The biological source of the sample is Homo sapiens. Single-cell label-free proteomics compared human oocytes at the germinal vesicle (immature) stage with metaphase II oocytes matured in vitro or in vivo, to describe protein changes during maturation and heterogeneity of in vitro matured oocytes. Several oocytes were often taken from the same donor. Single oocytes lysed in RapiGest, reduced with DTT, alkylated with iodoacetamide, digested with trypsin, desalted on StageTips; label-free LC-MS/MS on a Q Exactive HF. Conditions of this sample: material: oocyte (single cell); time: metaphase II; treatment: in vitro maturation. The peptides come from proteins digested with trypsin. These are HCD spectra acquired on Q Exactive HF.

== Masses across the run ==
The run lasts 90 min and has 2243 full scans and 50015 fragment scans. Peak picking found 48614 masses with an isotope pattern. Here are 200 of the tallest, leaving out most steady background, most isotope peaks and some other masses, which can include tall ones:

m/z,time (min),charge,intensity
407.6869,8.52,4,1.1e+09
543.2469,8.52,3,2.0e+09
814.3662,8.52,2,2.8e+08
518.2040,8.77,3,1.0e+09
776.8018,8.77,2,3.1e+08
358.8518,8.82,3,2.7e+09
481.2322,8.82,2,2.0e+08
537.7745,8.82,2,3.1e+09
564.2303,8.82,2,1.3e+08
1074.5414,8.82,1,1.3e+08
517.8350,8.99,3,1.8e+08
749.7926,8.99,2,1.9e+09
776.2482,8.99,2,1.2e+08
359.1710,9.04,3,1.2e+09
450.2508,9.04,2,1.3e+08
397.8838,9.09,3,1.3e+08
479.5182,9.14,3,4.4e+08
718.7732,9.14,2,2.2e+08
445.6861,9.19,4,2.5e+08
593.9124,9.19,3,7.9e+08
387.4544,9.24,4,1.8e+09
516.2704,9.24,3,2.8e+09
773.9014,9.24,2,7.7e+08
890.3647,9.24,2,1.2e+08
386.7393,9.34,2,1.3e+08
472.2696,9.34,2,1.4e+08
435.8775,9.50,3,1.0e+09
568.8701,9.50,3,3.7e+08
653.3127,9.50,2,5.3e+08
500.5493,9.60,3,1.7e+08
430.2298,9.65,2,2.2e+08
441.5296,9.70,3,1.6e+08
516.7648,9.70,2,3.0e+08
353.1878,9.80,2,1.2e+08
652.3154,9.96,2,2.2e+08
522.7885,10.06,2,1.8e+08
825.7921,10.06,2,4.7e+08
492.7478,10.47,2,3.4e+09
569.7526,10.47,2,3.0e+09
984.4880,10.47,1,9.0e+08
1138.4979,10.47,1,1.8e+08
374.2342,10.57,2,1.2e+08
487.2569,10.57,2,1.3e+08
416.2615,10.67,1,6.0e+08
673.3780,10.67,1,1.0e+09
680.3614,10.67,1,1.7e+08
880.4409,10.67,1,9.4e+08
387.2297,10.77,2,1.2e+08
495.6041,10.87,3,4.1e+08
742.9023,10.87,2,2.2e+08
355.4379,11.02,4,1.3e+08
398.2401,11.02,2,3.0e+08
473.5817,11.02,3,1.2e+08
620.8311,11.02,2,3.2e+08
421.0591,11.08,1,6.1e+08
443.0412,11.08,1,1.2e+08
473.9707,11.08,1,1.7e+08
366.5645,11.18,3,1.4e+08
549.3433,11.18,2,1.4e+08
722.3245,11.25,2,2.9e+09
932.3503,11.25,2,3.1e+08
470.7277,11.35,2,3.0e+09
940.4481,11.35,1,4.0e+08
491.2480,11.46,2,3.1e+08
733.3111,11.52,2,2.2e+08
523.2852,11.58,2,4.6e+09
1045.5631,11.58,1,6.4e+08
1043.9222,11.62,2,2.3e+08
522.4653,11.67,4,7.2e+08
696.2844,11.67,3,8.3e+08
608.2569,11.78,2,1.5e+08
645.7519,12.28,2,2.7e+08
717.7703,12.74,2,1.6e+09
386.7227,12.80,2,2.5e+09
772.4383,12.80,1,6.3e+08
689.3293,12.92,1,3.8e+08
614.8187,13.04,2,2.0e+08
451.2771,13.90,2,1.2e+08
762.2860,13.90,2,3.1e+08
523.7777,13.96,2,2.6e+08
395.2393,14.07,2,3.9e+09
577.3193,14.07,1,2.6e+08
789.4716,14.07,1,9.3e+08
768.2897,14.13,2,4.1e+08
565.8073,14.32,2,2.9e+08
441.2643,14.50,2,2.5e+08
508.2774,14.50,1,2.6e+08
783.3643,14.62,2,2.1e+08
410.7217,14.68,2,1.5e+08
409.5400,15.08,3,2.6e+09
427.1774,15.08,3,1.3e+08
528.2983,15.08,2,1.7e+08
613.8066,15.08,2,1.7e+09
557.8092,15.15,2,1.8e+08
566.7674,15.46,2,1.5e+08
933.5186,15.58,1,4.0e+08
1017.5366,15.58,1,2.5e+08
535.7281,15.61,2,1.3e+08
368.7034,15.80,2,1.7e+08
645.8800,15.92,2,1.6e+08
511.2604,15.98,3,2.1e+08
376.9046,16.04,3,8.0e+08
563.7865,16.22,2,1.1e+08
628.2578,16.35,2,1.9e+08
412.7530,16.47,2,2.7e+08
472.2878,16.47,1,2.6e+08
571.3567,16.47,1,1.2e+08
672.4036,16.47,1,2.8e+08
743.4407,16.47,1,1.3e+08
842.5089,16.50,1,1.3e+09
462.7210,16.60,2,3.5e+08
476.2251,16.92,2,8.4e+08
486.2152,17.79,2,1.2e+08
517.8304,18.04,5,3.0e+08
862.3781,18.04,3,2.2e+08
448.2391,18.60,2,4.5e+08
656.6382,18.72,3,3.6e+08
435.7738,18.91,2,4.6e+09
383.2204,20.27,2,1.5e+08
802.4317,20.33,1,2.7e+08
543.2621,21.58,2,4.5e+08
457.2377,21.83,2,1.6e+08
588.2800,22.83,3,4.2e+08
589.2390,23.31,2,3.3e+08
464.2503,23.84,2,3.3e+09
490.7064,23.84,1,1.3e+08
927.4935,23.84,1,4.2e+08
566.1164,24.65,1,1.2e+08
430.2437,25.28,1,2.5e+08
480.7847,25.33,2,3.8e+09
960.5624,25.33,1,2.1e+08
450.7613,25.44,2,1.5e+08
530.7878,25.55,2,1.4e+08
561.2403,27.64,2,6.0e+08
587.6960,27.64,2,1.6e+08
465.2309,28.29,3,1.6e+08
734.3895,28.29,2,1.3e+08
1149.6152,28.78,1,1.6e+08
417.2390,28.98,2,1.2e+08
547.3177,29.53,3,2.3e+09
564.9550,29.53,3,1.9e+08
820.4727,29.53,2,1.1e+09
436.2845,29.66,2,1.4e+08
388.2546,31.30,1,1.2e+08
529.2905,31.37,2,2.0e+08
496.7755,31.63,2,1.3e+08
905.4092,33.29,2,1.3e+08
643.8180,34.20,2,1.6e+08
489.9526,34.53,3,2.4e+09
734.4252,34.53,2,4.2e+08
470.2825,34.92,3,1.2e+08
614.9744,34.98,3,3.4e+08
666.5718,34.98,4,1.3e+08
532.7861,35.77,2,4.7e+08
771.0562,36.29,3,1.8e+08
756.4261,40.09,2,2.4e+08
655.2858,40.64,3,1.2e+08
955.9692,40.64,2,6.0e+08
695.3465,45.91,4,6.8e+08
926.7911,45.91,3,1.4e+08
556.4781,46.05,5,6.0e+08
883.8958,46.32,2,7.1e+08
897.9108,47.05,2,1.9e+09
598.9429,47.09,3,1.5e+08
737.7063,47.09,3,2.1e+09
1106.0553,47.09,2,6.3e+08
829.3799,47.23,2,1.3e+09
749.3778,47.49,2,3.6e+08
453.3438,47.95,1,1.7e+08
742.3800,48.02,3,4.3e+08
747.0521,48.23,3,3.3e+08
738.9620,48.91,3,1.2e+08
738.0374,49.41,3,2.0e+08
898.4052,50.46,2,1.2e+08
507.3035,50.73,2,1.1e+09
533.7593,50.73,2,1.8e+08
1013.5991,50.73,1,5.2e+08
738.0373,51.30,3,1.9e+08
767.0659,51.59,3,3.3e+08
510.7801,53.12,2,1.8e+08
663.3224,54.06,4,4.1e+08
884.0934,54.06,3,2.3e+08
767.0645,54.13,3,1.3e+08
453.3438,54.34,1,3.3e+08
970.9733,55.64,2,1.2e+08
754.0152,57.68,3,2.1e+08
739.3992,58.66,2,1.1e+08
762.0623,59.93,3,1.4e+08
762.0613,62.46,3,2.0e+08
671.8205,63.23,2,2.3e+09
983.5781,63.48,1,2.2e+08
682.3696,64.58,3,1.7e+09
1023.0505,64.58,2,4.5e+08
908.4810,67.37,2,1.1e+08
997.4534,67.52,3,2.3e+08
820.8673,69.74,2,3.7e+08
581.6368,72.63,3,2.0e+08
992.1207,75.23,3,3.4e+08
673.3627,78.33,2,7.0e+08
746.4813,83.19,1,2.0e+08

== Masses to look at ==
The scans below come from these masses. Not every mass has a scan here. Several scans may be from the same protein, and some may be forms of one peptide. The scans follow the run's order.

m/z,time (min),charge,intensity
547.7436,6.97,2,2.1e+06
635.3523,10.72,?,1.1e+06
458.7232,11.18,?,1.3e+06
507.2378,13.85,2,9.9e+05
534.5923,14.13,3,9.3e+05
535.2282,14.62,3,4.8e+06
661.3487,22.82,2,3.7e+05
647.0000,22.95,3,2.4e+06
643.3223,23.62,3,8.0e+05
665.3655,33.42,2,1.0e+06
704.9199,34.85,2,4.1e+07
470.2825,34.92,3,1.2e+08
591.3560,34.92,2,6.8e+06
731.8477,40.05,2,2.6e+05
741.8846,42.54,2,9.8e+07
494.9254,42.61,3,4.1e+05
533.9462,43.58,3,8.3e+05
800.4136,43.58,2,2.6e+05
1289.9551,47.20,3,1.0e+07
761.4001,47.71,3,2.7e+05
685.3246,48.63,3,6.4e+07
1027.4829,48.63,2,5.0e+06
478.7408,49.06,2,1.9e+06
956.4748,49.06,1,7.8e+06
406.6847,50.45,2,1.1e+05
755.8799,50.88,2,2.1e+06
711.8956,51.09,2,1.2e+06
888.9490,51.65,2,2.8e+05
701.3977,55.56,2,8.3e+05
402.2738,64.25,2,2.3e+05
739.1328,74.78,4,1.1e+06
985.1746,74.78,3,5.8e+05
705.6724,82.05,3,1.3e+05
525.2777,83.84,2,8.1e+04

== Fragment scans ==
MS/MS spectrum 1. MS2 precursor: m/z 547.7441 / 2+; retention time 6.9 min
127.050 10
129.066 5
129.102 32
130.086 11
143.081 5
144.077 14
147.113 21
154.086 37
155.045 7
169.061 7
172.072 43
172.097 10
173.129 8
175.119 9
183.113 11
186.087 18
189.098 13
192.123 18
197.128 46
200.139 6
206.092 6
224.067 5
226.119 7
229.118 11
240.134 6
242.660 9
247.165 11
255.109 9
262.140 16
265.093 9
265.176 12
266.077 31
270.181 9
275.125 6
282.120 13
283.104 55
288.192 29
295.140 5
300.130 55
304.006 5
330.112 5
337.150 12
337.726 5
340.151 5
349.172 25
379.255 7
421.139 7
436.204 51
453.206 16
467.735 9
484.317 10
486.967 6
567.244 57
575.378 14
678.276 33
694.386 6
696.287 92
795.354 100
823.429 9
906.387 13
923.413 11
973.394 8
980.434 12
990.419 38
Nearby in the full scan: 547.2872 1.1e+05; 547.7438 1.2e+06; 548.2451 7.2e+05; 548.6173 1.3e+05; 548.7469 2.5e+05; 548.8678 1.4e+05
Peptide: NGQVEMSSDK, almost certain
Annotated peaks: y1-H2O 129.102; y1-NH3 130.086; a2 144.077; y1 147.113; b2-NH3 155.045; b2 172.072; GQ internal 186.087; VE internal 229.118; y2 262.140; b3-H2O 282.120; b3-NH3 283.104; b3 300.130; y3 349.172; MSSD internal 421.139; y4 436.204; y8-H2O++ 453.206; y5 567.244; y6-H2O 678.276; y6 696.287; y7 795.354; y8-NH3 906.387; y8 923.413; y9 980.434

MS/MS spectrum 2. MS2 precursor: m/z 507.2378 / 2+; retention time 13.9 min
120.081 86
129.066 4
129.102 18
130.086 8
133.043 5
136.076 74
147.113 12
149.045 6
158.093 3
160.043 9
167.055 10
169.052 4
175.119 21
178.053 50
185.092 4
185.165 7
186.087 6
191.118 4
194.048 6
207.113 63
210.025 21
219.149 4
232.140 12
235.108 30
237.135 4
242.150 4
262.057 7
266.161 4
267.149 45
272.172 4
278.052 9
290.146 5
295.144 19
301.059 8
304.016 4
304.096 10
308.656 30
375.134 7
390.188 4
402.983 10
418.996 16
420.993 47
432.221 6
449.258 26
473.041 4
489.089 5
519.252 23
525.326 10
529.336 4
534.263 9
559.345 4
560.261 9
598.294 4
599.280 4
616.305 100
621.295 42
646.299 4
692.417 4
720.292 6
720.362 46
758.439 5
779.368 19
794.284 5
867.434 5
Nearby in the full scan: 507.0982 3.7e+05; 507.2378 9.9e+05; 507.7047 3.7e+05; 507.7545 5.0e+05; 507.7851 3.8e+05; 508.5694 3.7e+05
Peptide: SFYPSAEGR, almost certain
Annotated peaks: imm. F 120.081; imm. Y 136.076; y1-NH3 158.093; y1 175.119; PS internal 185.092; a2 207.113; y2 232.140; b2 235.108; y6++ 308.656; y7++ 390.188; y4 432.221; y5 519.252; y6-H2O 598.294; y6-NH3 599.280; y6 616.305; y7 779.368

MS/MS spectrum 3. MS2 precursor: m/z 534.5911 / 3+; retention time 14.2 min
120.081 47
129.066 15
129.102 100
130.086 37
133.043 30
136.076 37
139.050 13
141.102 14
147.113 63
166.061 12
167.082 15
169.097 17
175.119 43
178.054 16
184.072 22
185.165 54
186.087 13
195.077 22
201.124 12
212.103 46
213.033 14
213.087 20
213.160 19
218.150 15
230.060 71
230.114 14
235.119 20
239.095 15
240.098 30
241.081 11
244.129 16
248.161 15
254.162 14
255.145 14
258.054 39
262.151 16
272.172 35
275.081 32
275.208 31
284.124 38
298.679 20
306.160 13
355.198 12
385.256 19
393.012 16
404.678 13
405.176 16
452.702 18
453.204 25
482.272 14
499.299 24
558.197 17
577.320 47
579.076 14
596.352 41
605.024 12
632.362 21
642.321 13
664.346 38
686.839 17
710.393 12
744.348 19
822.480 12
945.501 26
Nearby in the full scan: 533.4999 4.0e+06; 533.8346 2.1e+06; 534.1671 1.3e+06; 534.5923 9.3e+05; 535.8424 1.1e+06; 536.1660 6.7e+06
Peptide: C(cam)NPADVGQQLEDKK, highly likely
Annotated peaks: y1-H2O 129.102; y1-NH3 130.086; a1 133.043; y1 147.113; b2-NH3 258.054; b2 275.081; y2 275.208; PAD internal 284.124; b5 558.197; y5 632.362; y12++ 664.346; y8 945.501

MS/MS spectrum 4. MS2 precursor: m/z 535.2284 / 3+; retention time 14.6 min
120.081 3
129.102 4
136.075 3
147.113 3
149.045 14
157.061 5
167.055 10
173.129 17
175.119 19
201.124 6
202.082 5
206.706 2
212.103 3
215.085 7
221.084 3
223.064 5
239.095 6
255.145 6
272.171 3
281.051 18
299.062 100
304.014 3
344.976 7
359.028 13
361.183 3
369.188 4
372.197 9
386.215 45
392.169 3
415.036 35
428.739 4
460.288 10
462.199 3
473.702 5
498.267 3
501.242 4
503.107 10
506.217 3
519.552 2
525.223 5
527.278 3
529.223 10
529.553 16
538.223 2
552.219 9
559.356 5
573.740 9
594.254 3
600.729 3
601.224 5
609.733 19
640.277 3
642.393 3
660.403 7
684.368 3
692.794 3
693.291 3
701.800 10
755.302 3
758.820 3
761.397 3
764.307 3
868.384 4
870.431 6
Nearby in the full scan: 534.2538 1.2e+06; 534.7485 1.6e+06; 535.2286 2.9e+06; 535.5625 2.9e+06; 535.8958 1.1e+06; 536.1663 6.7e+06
Peptide: SNSQVASVYEDPNR plus a calcium ion in place of two protons (+37.947 Da), site not determined, about even
Annotated peaks: imm. Y 136.075; y1 175.119; b2 202.082; y3-NH3 369.188; y3 386.215; y4 501.242; y13+++ 506.217; parent-H2O+++ 529.223; parent-NH3+++ 529.553; y10++ 594.254; y12-H2O++ 692.794; y12-NH3++ 693.291; y12++ 701.800; y13++ 758.820

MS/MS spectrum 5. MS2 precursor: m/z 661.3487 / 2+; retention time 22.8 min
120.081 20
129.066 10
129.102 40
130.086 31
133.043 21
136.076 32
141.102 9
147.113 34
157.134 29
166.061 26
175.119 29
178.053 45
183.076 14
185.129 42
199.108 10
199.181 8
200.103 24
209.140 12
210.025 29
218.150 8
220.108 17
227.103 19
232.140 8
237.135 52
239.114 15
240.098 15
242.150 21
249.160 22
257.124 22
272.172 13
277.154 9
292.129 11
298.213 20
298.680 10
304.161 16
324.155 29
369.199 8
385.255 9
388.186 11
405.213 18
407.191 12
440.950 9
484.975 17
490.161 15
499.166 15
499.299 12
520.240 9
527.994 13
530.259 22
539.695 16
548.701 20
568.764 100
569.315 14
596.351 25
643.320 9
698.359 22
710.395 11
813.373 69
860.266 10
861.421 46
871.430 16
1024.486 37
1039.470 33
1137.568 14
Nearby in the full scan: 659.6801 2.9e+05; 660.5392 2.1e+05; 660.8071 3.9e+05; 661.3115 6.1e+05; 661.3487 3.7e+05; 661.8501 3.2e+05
Peptide: ALLYYESIHGR, almost certain
Annotated peaks: imm. Y 136.076; a2 157.134; y1 175.119; b2 185.129; y2 232.140; b3 298.213; y3 369.199; y5 569.315; y6 698.359; y7 861.421; y8 1024.486; y9 1137.568

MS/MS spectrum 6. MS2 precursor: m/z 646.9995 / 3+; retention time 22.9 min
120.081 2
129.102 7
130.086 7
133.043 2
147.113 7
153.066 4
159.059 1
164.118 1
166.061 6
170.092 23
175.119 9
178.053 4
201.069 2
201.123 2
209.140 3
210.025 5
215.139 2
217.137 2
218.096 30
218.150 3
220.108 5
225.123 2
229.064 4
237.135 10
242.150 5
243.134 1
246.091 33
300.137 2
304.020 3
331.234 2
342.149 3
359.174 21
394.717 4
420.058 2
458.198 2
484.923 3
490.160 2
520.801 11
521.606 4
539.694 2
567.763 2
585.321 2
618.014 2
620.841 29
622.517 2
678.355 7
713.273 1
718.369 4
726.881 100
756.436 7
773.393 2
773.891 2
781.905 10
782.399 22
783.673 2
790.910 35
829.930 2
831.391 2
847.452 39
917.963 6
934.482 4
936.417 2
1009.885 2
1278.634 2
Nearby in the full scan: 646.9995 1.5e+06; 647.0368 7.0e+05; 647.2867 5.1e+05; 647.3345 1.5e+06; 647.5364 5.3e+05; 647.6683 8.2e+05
Peptide: NMIQPDAEQRPSAAALAR, almost certain
Annotated peaks: y1 175.119; a2 218.096; b2-NH3 229.064; IQ internal 242.150; b2 246.091; b3-NH3 342.149; b3 359.174; y10++ 520.801; y11++ 585.321; y12++ 620.841; y13++ 678.355; y14-NH3++ 718.369; y14++ 726.881; y8 756.436; y15-H2O++ 781.905; y15-NH3++ 782.399; y15++ 790.910; y16++ 847.452

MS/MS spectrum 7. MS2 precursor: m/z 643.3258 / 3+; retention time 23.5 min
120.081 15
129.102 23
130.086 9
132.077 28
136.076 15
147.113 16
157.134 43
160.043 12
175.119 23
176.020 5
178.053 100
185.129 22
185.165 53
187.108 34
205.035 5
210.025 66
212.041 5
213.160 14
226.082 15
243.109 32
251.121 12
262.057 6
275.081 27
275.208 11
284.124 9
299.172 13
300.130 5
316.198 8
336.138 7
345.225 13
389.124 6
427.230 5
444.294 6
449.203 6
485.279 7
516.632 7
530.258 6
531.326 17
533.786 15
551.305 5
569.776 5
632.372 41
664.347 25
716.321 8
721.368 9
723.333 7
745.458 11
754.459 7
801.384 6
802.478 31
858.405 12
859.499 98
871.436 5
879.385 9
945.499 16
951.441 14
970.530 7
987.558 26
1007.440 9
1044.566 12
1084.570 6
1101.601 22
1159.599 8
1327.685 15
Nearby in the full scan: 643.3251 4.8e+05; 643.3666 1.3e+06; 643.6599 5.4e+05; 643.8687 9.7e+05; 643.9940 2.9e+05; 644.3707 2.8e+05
Compared with scan 3, the neutral mass is about 326.20 Da heavier. Shared peaks include scan 3's y1, y2, y8 and y12++.
Peptide: LVNC(cam)NPADVGQQLEDKK, almost certain
Annotated peaks: y1-H2O 129.102; y1-NH3 130.086; y1 147.113; a2 185.165; y3-NH3++ 187.108; b2 213.160; y2 275.208; PAD internal 284.124; NC(cam)N internal 389.124; GQQL internal 427.230; y12++ 664.347; y13++ 721.368; y14++ 801.384; y15++ 858.405; y8 945.499; y9 1044.566; y10 1159.599; y12 1327.685

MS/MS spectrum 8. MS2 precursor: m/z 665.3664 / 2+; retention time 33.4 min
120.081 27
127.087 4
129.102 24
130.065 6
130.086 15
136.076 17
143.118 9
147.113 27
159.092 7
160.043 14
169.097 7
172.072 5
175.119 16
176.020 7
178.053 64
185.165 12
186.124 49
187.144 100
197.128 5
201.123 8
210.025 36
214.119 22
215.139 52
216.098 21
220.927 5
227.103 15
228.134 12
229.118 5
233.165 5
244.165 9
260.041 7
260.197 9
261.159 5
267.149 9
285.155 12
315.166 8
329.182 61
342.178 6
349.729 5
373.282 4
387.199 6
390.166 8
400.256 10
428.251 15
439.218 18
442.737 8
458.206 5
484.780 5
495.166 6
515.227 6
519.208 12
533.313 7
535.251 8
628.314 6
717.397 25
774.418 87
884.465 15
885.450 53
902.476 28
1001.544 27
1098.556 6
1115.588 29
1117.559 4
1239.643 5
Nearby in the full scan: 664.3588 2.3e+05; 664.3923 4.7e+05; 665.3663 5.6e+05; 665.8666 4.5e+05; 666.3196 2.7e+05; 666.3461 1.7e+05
Peptide: TLNVQGPSC(cam)ILK, almost certain
Annotated peaks: y1-H2O 129.102; y1-NH3 130.086; y1 147.113; NV-CO internal 186.124; a2 187.144; b2-H2O 197.128; NV internal 214.119; b2 215.139; LN internal 228.134; y2 260.197; VQG internal 285.155; b3 329.182; NVQ internal 342.178; y3 373.282; a4 400.256; b4 428.251; y8-H2O++ 442.737; PSC(cam)I internal 458.206; y4 533.313; y6 717.397; y7 774.418; y8-H2O 884.465; y8-NH3 885.450; y8 902.476; y9 1001.544; y10-NH3 1098.556; y10 1115.588

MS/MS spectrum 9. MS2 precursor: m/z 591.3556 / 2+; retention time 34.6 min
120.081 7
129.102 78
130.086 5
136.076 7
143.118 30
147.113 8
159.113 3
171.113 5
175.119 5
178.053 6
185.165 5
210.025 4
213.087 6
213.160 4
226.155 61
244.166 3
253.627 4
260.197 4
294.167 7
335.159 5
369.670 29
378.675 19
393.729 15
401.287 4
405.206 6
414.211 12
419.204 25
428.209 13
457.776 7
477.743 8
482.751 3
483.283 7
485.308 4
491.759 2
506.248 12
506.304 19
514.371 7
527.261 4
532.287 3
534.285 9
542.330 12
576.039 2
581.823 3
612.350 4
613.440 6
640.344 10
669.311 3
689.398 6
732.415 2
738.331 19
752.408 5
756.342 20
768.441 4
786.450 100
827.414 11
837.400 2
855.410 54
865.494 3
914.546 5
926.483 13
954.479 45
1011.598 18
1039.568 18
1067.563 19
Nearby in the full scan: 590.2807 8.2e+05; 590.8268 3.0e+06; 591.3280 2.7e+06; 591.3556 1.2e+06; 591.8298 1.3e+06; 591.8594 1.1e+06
Peptide: GIPKPFGPQIK, almost certain
Annotated peaks: imm. F 120.081; y1-H2O 129.102; y1-NH3 130.086; a2 143.118; y1 147.113; b2 171.113; y2 260.197; y7++ 393.729; y8++ 457.776; y4 485.308; y9++ 506.304; PFGPQ internal 527.261; y5 542.330; PFGPQI internal 640.344; y6 689.398; y7 786.450; y8 914.546; y9 1011.598

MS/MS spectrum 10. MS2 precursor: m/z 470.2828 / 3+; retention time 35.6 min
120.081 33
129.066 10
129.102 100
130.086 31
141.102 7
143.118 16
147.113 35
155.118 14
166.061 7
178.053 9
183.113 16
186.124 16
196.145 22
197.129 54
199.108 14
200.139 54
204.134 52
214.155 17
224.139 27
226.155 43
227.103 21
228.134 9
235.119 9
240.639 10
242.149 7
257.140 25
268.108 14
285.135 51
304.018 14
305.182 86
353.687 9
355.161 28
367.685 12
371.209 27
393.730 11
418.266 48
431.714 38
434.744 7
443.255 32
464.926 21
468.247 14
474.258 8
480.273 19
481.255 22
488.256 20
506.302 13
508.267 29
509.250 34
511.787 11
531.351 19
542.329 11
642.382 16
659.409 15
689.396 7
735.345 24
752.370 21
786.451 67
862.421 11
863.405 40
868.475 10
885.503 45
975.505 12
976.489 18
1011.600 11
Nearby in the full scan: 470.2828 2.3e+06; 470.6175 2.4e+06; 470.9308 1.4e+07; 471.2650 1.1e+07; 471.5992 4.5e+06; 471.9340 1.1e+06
Against scan 9, this peptide measures about 227.13 Da heavier. The two peak together, so the shorter may have broken off the longer in the ion source. Recurring here: that scan's y1, y5, y6, y7, y7++, y9 and y9++.
Peptide: NLGIPKPFGPQIK, almost certain
Annotated peaks: imm. F 120.081; y1-H2O 129.102; y1-NH3 130.086; y1 147.113; a2 200.139; b2 228.134; y7++ 393.730; y9++ 506.302; y5 542.329; y6 689.396; y7 786.451; y9 1011.600

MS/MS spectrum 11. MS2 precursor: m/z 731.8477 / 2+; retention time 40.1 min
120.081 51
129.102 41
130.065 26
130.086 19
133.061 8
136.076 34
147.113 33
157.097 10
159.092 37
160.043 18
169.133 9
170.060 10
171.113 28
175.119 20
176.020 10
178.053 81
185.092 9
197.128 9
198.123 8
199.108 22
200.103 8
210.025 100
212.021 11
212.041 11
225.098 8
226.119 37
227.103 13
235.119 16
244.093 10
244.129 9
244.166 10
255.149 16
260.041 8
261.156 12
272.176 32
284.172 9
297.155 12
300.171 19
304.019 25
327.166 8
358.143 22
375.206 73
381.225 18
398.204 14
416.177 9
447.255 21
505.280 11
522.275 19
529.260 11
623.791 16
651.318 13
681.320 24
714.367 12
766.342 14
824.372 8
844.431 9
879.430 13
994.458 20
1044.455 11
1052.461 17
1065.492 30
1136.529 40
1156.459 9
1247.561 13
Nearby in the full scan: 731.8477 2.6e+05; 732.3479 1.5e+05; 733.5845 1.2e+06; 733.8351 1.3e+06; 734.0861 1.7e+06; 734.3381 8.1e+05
Peptide: TPQAADLDEFPMK, almost certain
Annotated peaks: imm. F 120.081; y1-H2O 129.102; y1-NH3 130.086; y1 147.113; a2 171.113; b2 199.108; PQA internal 297.155; b3 327.166; y3 375.206; b4 398.204; y4 522.275; y11-H2O++ 623.791; y5 651.318; y12++ 681.320; y6 766.342; y7 879.430; y8 994.458; y9 1065.492; y10 1136.529; y11-NH3 1247.561

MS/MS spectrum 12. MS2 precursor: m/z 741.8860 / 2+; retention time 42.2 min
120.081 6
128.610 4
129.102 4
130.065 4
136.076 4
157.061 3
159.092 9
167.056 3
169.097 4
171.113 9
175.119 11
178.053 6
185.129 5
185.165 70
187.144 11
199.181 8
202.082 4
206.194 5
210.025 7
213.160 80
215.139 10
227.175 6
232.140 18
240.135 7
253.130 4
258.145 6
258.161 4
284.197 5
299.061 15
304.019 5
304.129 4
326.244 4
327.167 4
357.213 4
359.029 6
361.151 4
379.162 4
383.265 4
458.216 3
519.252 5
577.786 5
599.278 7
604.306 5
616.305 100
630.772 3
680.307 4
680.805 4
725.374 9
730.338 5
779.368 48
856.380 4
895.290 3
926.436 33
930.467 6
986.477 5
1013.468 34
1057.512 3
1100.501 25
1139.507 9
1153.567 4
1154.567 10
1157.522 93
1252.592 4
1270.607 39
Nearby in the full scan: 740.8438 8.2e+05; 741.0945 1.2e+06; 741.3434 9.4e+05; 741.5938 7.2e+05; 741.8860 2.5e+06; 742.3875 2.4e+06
Against scan 2, this peptide measures about 469.30 Da heavier. Shared peaks include that scan's y1, y2, y5, y6 and y7.
Peptide: VLIGSSFYPSAEGR, almost certain
Annotated peaks: imm. F 120.081; imm. Y 136.076; IG internal 171.113; y1 175.119; a2 185.165; LI-CO internal 199.181; b2 213.160; LI internal 227.175; y2 232.140; IGS-H2O internal 240.135; IGS internal 258.145; LIG internal 284.197; b3 326.244; GSSF internal 379.162; b4 383.265; y5 519.252; y6-NH3 599.278; y6 616.305; y7 779.368; y8 926.436; y9 1013.468; y10 1100.501; y11-H2O 1139.507; y11 1157.522; y12-H2O 1252.592; y12 1270.607

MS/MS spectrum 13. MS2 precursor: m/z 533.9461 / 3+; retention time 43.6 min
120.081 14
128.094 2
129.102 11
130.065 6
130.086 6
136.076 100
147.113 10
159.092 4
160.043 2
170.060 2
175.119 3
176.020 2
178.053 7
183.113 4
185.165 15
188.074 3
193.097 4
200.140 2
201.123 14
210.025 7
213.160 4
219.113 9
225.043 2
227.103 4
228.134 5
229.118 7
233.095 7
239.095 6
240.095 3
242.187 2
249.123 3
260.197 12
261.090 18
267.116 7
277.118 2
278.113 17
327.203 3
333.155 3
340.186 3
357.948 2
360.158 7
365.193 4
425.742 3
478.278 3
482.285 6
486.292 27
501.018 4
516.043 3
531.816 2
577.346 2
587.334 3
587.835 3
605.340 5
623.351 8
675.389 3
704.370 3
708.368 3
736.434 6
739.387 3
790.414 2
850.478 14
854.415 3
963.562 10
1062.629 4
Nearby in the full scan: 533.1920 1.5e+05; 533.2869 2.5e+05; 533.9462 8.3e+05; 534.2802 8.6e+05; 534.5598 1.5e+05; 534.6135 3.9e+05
Peptide: GGYMEVINLHPEIK, almost certain
Annotated peaks: y1-H2O 129.102; y1-NH3 130.086; imm. Y 136.076; y1 147.113; VI-CO internal 185.165; IN-CO internal 200.140; EV-CO internal 201.123; VI internal 213.160; PE internal 227.103; IN internal 228.134; EV internal 229.118; ME-CO internal 233.095; y2-H2O 242.187; y2 260.197; ME internal 261.090; b3 278.113; VIN internal 327.203; PEI internal 340.186; MEV internal 360.158; NLH internal 365.193; y7++ 425.742; INLH internal 478.278; y8++ 482.285; y4 486.292; y9++ 531.816; y10-H2O++ 587.334; y10-H2O++ M+1 587.835; y5-H2O 605.340; y5 623.351; y6 736.434; y7 850.478; y8 963.562; y9 1062.629

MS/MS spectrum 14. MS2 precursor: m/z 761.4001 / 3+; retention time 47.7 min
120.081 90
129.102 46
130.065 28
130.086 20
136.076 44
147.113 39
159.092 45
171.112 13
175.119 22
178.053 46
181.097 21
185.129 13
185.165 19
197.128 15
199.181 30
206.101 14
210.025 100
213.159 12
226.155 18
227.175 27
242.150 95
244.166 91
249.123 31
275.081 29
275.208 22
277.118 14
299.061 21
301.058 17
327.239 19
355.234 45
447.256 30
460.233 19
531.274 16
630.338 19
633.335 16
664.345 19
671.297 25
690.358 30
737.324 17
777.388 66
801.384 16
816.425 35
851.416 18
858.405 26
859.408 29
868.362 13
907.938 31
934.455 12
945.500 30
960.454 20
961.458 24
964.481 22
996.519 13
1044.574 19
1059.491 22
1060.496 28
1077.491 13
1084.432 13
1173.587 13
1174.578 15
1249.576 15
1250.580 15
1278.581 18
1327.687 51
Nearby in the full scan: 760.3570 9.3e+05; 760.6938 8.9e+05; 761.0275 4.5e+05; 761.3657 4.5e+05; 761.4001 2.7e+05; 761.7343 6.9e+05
Relative to scan 7, this peptide measures about 354.22 Da heavier. Recurring here: that scan's y1, y2, y8, y9, y12, y12++, y14++ and y15++.
Peptide: GAILLVNC(cam)NPADVGQQLEDKK, almost certain
Annotated peaks: y1-H2O 129.102; y1-NH3 130.086; y1 147.113; b3 242.150; y2 275.208; a4 327.239; b4 355.234; y12++ 664.345; y14++ 801.384; y15++ 858.405; y16++ 907.938; y8 945.500; y17++ 964.481; y9 1044.574; y12 1327.687

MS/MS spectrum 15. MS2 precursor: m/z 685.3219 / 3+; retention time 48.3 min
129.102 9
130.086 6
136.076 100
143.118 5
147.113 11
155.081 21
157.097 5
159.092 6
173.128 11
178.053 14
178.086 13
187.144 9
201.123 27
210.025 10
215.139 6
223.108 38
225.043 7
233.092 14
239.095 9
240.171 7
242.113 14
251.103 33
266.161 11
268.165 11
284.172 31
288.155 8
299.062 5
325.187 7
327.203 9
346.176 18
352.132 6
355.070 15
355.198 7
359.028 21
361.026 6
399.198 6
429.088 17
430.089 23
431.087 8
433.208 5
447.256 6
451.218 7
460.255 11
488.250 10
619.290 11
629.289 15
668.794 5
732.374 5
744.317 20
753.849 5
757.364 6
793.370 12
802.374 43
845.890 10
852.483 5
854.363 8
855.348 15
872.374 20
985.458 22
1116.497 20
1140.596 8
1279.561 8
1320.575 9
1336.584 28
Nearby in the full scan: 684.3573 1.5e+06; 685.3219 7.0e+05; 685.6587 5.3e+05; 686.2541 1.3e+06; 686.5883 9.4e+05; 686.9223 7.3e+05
Peptide: YSLSPGIGYMIQDTEDHK, almost certain
Annotated peaks: y1-H2O 129.102; y1-NH3 130.086; imm. Y 136.076; y1 147.113; PG internal 155.081; SL-CO internal 173.128; SL internal 201.123; a2 223.108; b2-H2O 233.092; SPG internal 242.113; b2 251.103; y2-H2O 266.161; PGI internal 268.165; y2 284.172; SLS internal 288.155; PGIG internal 325.187; b3-H2O 346.176; GYM internal 352.132; LSPG internal 355.198; y3 399.198; b4-H2O 433.208; b4 451.218; PGIGY internal 488.250; PGIGYM internal 619.290; y5 629.289; y11++ 668.794; y6 744.317; y13++ 753.849; y14-H2O++ 793.370; y14++ 802.374; y15++ 845.890; y7-H2O 854.363; y7-NH3 855.348; y7 872.374; y8 985.458; y9 1116.497; y10 1279.561; y11 1336.584

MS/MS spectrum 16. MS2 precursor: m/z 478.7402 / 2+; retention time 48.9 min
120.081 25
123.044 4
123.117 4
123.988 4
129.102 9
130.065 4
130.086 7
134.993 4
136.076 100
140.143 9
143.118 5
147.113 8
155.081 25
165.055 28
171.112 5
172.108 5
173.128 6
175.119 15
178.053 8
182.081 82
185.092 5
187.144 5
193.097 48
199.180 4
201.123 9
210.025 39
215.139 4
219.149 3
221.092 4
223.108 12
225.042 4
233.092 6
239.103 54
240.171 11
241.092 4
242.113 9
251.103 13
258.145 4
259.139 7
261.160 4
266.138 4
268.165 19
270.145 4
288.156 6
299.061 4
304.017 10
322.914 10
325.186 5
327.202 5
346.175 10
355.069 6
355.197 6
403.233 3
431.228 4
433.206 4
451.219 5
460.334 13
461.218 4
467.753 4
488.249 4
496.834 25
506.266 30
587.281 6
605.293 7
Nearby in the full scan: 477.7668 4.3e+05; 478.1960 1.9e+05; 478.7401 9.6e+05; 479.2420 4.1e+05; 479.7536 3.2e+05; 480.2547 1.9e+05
Relative to scan 15, this peptide measures about 1097.48 Da lighter. Recurring here: that scan's b2 and b4. Moved by the same mass: scan 15's y10 to 182.081 (y1 here), y11 to 239.103 (y2 here).
Peptide: YSLSPGIGY, almost certain
Annotated peaks: imm. Y 136.076; GI-CO internal 143.118; PG internal 155.081; GI internal 171.112; SL-CO internal 173.128; y1 182.081; SP internal 185.092; SL internal 201.123; y2-H2O 221.092; a2 223.108; b2-H2O 233.092; y2 239.103; SPG internal 242.113; b2 251.103; PGI internal 268.165; SLS-H2O internal 270.145; SLS internal 288.156; PGIG internal 325.186; b3-H2O 346.175; LSPG internal 355.197; b4-H2O 433.206; b4 451.219; y5 506.266; b6-H2O 587.281; b6 605.293

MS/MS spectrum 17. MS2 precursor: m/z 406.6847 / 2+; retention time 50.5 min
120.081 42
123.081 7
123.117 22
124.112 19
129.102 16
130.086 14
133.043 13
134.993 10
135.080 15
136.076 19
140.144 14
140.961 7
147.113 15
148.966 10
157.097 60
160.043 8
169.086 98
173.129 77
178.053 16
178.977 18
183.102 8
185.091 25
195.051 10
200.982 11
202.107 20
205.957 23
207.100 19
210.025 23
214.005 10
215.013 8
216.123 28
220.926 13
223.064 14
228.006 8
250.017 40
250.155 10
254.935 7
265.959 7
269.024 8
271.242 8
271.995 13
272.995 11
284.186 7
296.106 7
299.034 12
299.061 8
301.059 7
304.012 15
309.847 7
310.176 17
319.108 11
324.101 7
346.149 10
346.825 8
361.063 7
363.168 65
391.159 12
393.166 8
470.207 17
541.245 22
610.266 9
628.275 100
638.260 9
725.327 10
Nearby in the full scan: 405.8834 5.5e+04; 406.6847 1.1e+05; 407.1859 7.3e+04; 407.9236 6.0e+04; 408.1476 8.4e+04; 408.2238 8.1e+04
Peptide: SPSAC(cam)YK, almost certain
Annotated peaks: y1-H2O 129.102; y1-NH3 130.086; imm. C(cam) 133.043; imm. Y 136.076; y1 147.113; a2 157.097; b2 185.091; y2 310.176; SAC(cam) internal 319.108; y6++ 363.168; y3 470.207; y4 541.245; y5-H2O 610.266; y5 628.275; y6 725.327

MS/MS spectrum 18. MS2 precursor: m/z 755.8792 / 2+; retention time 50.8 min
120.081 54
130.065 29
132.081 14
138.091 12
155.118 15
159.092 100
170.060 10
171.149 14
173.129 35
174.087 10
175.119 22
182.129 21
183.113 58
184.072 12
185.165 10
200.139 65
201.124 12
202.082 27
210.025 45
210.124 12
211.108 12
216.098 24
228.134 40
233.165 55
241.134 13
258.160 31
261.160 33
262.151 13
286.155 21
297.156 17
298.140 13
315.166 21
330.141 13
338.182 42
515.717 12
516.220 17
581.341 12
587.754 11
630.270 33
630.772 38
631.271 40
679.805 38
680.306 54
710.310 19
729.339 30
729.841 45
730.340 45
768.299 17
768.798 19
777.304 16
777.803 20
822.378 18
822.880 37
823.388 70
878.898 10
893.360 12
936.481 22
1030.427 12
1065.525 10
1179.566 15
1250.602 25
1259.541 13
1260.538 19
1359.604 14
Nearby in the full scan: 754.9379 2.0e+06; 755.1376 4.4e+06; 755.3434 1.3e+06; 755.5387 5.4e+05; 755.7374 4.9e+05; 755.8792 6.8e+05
Peptide: FLANEILQEDYR, almost certain
Annotated peaks: imm. F 120.081; y1 175.119; a2 233.165; b2 261.160; y2 338.182; y5 710.310; y6 823.388; y7 936.481; y8 1065.525; y9 1179.566; y10 1250.602

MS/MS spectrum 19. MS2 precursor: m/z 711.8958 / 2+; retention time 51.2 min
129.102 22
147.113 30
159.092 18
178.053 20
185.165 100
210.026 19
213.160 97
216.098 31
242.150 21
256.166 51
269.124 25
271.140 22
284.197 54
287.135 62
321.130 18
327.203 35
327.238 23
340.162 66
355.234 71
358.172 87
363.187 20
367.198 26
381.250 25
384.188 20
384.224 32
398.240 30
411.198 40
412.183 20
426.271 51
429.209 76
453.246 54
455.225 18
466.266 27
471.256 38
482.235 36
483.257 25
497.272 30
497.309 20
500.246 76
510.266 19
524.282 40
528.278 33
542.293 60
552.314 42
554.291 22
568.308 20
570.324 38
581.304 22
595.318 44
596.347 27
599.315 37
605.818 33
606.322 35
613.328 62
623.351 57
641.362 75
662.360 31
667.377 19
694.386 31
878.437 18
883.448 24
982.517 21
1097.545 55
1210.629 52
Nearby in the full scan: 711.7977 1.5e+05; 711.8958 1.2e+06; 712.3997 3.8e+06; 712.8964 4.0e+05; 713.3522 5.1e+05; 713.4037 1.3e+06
Peptide: VLIDVANTVISEK with a sodium ion in place of a proton (+21.982 Da); the site is not settled, highly likely
Annotated peaks: y1-H2O 129.102; y1 147.113; a2 185.165; b2 213.160; y11++ 605.818; y11++ M+1 606.322; y12++ 662.360; y8 883.448; y9 982.517; y10 1097.545; y11 1210.629

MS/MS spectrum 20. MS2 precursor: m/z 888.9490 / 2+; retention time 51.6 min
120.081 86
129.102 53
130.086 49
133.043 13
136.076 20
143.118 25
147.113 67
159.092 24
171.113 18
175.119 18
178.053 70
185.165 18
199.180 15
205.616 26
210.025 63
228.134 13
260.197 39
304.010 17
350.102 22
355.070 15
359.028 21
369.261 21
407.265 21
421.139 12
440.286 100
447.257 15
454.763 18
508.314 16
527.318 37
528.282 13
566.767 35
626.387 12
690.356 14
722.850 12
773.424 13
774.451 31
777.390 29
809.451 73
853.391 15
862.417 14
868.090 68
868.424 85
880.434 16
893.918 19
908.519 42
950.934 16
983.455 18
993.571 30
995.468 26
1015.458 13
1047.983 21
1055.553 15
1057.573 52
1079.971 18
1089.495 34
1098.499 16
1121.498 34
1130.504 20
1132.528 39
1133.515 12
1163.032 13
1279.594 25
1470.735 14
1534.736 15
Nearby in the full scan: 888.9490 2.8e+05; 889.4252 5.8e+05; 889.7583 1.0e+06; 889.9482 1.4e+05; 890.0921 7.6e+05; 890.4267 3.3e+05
Peptide: VASM(ox)DSIGNLM(ox)VSPPVK, highly likely
Annotated peaks: y1-H2O 129.102; y1-NH3 130.086; a2 143.118; y1 147.113; b2 171.113; SM(ox)D internal 350.102; ASM(ox)D internal 421.139; y4 440.286; y5 527.318; y6 626.387; y7 773.424; parent-NH3++ 880.434; y10-CH4SO 993.571; y10 1057.573

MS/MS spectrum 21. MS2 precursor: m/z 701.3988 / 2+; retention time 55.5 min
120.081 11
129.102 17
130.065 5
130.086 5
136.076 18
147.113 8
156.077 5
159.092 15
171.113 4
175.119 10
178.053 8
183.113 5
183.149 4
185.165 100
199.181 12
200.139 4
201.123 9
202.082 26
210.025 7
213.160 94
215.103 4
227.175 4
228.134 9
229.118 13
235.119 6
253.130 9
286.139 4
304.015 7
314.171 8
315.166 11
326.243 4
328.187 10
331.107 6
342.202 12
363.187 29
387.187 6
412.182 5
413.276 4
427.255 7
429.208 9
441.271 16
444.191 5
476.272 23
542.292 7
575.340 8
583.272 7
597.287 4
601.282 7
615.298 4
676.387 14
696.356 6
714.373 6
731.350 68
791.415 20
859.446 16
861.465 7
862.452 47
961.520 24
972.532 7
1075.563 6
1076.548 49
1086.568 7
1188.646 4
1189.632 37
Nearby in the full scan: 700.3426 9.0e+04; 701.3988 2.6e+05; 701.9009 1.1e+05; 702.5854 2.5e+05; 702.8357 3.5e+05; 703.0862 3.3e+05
Relative to scan 19, the neutral mass is about 20.99 Da lighter. Recurring here: that scan's b2 and y1. Shifted by that mass: scan 19's y8 to 862.452, y9 to 961.520, y10 to 1076.548, y11 to 1189.632.
Peptide: VLIDVAN(deam)TVISEK, almost certain
Annotated peaks: y1-H2O 129.102; y1-NH3 130.086; y1 147.113; VA internal 171.113; TV-H2O internal 183.113; a2 185.165; LI-CO internal 199.181; TV internal 201.123; b2 213.160; DV internal 215.103; LI internal 227.175; ID internal 229.118; DVA internal 286.139; b3 326.243; IDV internal 328.187; LID internal 342.202; y3 363.187; VAN(deam)T internal 387.187; a4 413.276; b4 441.271; y4 476.272; y5 575.340; y6 676.387; y7 791.415; y8 862.452; y9 961.520; y10 1076.548; y11 1189.632

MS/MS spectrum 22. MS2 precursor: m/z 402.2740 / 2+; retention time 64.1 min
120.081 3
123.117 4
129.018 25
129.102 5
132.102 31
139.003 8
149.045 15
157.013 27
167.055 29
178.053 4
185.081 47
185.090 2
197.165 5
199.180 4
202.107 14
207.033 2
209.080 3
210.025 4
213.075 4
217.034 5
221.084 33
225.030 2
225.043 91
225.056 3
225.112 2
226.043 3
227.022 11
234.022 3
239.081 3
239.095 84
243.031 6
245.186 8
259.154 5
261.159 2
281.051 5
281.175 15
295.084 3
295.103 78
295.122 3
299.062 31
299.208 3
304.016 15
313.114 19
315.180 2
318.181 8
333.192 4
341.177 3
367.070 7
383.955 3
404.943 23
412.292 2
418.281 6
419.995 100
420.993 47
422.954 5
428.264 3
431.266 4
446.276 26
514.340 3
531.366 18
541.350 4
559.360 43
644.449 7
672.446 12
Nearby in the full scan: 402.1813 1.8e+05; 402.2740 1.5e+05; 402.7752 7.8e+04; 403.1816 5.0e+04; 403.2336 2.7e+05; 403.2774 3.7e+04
Peptide: KGFLLLL, less likely
Annotated peaks: imm. F 120.081; y1 132.102; y2 245.186; b3-H2O 315.180; b3 333.192; a4 418.281; b4-H2O 428.264; b4 446.276; a5 531.366; b5-H2O 541.350; b5 559.360; a6 644.449; b6 672.446

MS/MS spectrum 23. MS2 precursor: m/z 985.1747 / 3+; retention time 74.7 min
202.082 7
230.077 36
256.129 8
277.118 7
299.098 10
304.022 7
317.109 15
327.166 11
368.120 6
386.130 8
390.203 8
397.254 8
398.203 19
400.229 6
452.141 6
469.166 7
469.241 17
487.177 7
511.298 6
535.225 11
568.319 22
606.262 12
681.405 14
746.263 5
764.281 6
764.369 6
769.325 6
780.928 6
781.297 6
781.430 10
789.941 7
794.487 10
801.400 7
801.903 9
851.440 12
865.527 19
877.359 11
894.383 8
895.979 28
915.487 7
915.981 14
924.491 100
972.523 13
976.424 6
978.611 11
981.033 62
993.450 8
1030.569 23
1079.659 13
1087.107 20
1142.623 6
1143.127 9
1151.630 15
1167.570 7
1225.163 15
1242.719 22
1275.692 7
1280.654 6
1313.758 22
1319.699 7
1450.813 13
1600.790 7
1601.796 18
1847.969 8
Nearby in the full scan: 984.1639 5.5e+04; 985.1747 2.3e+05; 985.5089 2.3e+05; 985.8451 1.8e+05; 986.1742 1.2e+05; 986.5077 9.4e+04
Peptide: DNSSTFELVLGPDQHAYTLALLGNHLK, almost certain
Annotated peaks: a2 202.082; b2 230.077; FE internal 277.118; b3-H2O 299.098; b3 317.109; b4-H2O 386.130; FEL internal 390.203; y3 397.254; b5-H2O 487.177; y4 511.298; y5 568.319; y6 681.405; y14-H2O++ 780.928; b7 781.297; y14-NH3++ 781.430; y14++ 789.941; y7 794.487; y8 865.527; b8-NH3 877.359; b8 894.383; y16++ 895.979; y17-H2O++ 915.487; y17-NH3++ 915.981; y17++ 924.491; y18-NH3++ 972.523; b9-NH3 976.424; y9 978.611; y18++ 981.033; b9 993.450; y19++ 1030.569; y10 1079.659; y20++ 1087.107; y21-H2O++ 1142.623; y21-NH3++ 1143.127; y21++ 1151.630; y22++ 1225.163; y11 1242.719; y23++ 1275.692; y12 1313.758; y13 1450.813; y17 1847.969

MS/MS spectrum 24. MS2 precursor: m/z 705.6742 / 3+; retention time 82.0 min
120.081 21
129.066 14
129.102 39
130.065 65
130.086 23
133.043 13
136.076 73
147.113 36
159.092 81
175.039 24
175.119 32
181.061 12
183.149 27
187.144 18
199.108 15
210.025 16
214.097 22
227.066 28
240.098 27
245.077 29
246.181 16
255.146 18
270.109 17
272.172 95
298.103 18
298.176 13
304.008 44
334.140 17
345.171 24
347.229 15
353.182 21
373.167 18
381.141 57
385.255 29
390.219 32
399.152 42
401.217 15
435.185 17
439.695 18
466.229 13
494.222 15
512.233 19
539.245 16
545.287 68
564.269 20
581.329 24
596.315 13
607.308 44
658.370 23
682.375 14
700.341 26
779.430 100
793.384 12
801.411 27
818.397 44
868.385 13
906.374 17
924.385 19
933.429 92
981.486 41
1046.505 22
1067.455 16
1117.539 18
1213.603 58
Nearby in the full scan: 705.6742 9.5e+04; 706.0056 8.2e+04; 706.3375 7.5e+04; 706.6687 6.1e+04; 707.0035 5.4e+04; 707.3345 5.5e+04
Peptide: EDATIWWPLSDPTYATVK and a sodium ion in place of a proton (+21.982 Da), position not fixed by the fragments, highly likely
Annotated peaks: y1-H2O 129.102; y1-NH3 130.086; imm. Y 136.076; y1 147.113; imm. W 159.092; b2-H2O 227.066; b2 245.077; y2 246.181; b3-H2O 298.103; PLS internal 298.176; y3 347.229; y7++ 390.219; b4-H2O 399.152; TIW internal 401.217; PLSD(na) internal 435.185; b5-H2O 512.233; y5 581.329; y11++ 607.308; y6 682.375; y12++ 700.341; y7 779.430; y13++ 793.384; y11 1213.603

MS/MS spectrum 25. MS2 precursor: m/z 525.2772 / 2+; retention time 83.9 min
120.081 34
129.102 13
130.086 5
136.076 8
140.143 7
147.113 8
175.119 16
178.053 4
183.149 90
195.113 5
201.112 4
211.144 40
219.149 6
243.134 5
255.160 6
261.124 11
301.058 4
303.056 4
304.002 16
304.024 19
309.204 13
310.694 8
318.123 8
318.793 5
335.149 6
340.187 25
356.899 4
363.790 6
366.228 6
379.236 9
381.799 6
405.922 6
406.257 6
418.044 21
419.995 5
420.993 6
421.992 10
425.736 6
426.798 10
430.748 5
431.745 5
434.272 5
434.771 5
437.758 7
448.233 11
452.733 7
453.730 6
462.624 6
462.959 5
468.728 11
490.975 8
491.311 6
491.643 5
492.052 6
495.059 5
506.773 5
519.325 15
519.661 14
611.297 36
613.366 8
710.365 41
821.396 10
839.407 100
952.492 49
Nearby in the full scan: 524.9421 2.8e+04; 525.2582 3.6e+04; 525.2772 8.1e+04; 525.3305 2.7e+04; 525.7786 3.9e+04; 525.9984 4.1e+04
Peptide: PLEVYLC(cam)R, almost certain
Annotated peaks: imm. Y 136.076; y1 175.119; a2 183.149; b2 211.144; LE internal 243.134; y2-NH3 318.123; y2 335.149; b3 340.187; y3 448.233; y4 611.297; y5 710.365; y6-H2O 821.396; y6 839.407; y7 952.492

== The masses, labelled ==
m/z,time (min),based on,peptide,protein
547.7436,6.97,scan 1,NGQVEMSSDK,PADI6
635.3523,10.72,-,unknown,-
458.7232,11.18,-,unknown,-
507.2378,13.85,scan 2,SFYPSAEGR,PADI6
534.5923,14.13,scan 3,C(cam)NPADVGQQLEDKK,PADI6
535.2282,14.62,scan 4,"SNSQVASVYEDPNR and a calcium ion in place of two protons (+37.947 Da), position not fixed by the fragments (only a guess)","PADI6, if the peptide is right"
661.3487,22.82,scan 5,ALLYYESIHGR,FAM13A
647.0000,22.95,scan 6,NMIQPDAEQRPSAAALAR,WEE2
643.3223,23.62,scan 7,LVNC(cam)NPADVGQQLEDKK,PADI6
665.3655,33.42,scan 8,TLNVQGPSC(cam)ILK,PADI6
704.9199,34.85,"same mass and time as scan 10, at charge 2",NLGIPKPFGPQIK,PADI6
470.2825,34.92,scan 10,NLGIPKPFGPQIK,PADI6
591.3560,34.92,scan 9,GIPKPFGPQIK,PADI6
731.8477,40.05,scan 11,TPQAADLDEFPMK,PADI6
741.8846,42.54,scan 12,VLIGSSFYPSAEGR,PADI6
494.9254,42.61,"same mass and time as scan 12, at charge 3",VLIGSSFYPSAEGR,PADI6
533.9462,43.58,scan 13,GGYMEVINLHPEIK,GPT2
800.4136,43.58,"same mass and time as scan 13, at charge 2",GGYMEVINLHPEIK,GPT2
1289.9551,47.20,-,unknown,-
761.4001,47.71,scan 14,GAILLVNC(cam)NPADVGQQLEDKK,PADI6
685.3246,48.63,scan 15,YSLSPGIGYMIQDTEDHK,PADI6
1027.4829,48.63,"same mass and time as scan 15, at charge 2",YSLSPGIGYMIQDTEDHK,PADI6
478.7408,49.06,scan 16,YSLSPGIGY,PADI6
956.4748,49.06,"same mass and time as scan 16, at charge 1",YSLSPGIGY,PADI6
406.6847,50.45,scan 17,SPSAC(cam)YK,PADI6
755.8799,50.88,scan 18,FLANEILQEDYR,WEE2
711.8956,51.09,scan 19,VLIDVANTVISEK with a sodium ion in place of a proton (+21.982 Da); the site is not settled,PADI6
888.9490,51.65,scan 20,VASM(ox)DSIGNLM(ox)VSPPVK,PADI6
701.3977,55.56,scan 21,VLIDVAN(deam)TVISEK,PADI6
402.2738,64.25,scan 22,KGFLLLL (only a guess),"PADI6, if the peptide is right"
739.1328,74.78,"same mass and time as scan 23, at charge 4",DNSSTFELVLGPDQHAYTLALLGNHLK,PADI6
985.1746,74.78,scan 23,DNSSTFELVLGPDQHAYTLALLGNHLK,PADI6
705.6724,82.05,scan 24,"EDATIWWPLSDPTYATVK, carrying a sodium ion in place of a proton (+21.982 Da) at an undetermined site",PADI6
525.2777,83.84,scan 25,PLEVYLC(cam)R,PADI6

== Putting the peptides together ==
- Scans 1, 2, 3, 7, 8, 9, 10, 11, 12, 14, 15, 16, 17, 19, 20, 21, 23, 24 and 25: 18 peptides of Inactive protein-arginine deiminase type-6 (PADI6, Q6TGC4). These scans cover residues 56-86, 133-142, 156-176, 193-204, 228-254, 314-321, 379-426, 437-450, 506-512 and 626-638 of its 694 residues. Scans 4 and 22 may belong here too.
- Scans 6 and 18: 2 peptides of Wee1-like protein kinase 2 (WEE2, P0C1S8). These scans cover residues 399-410 and 465-482 of its 567 residues.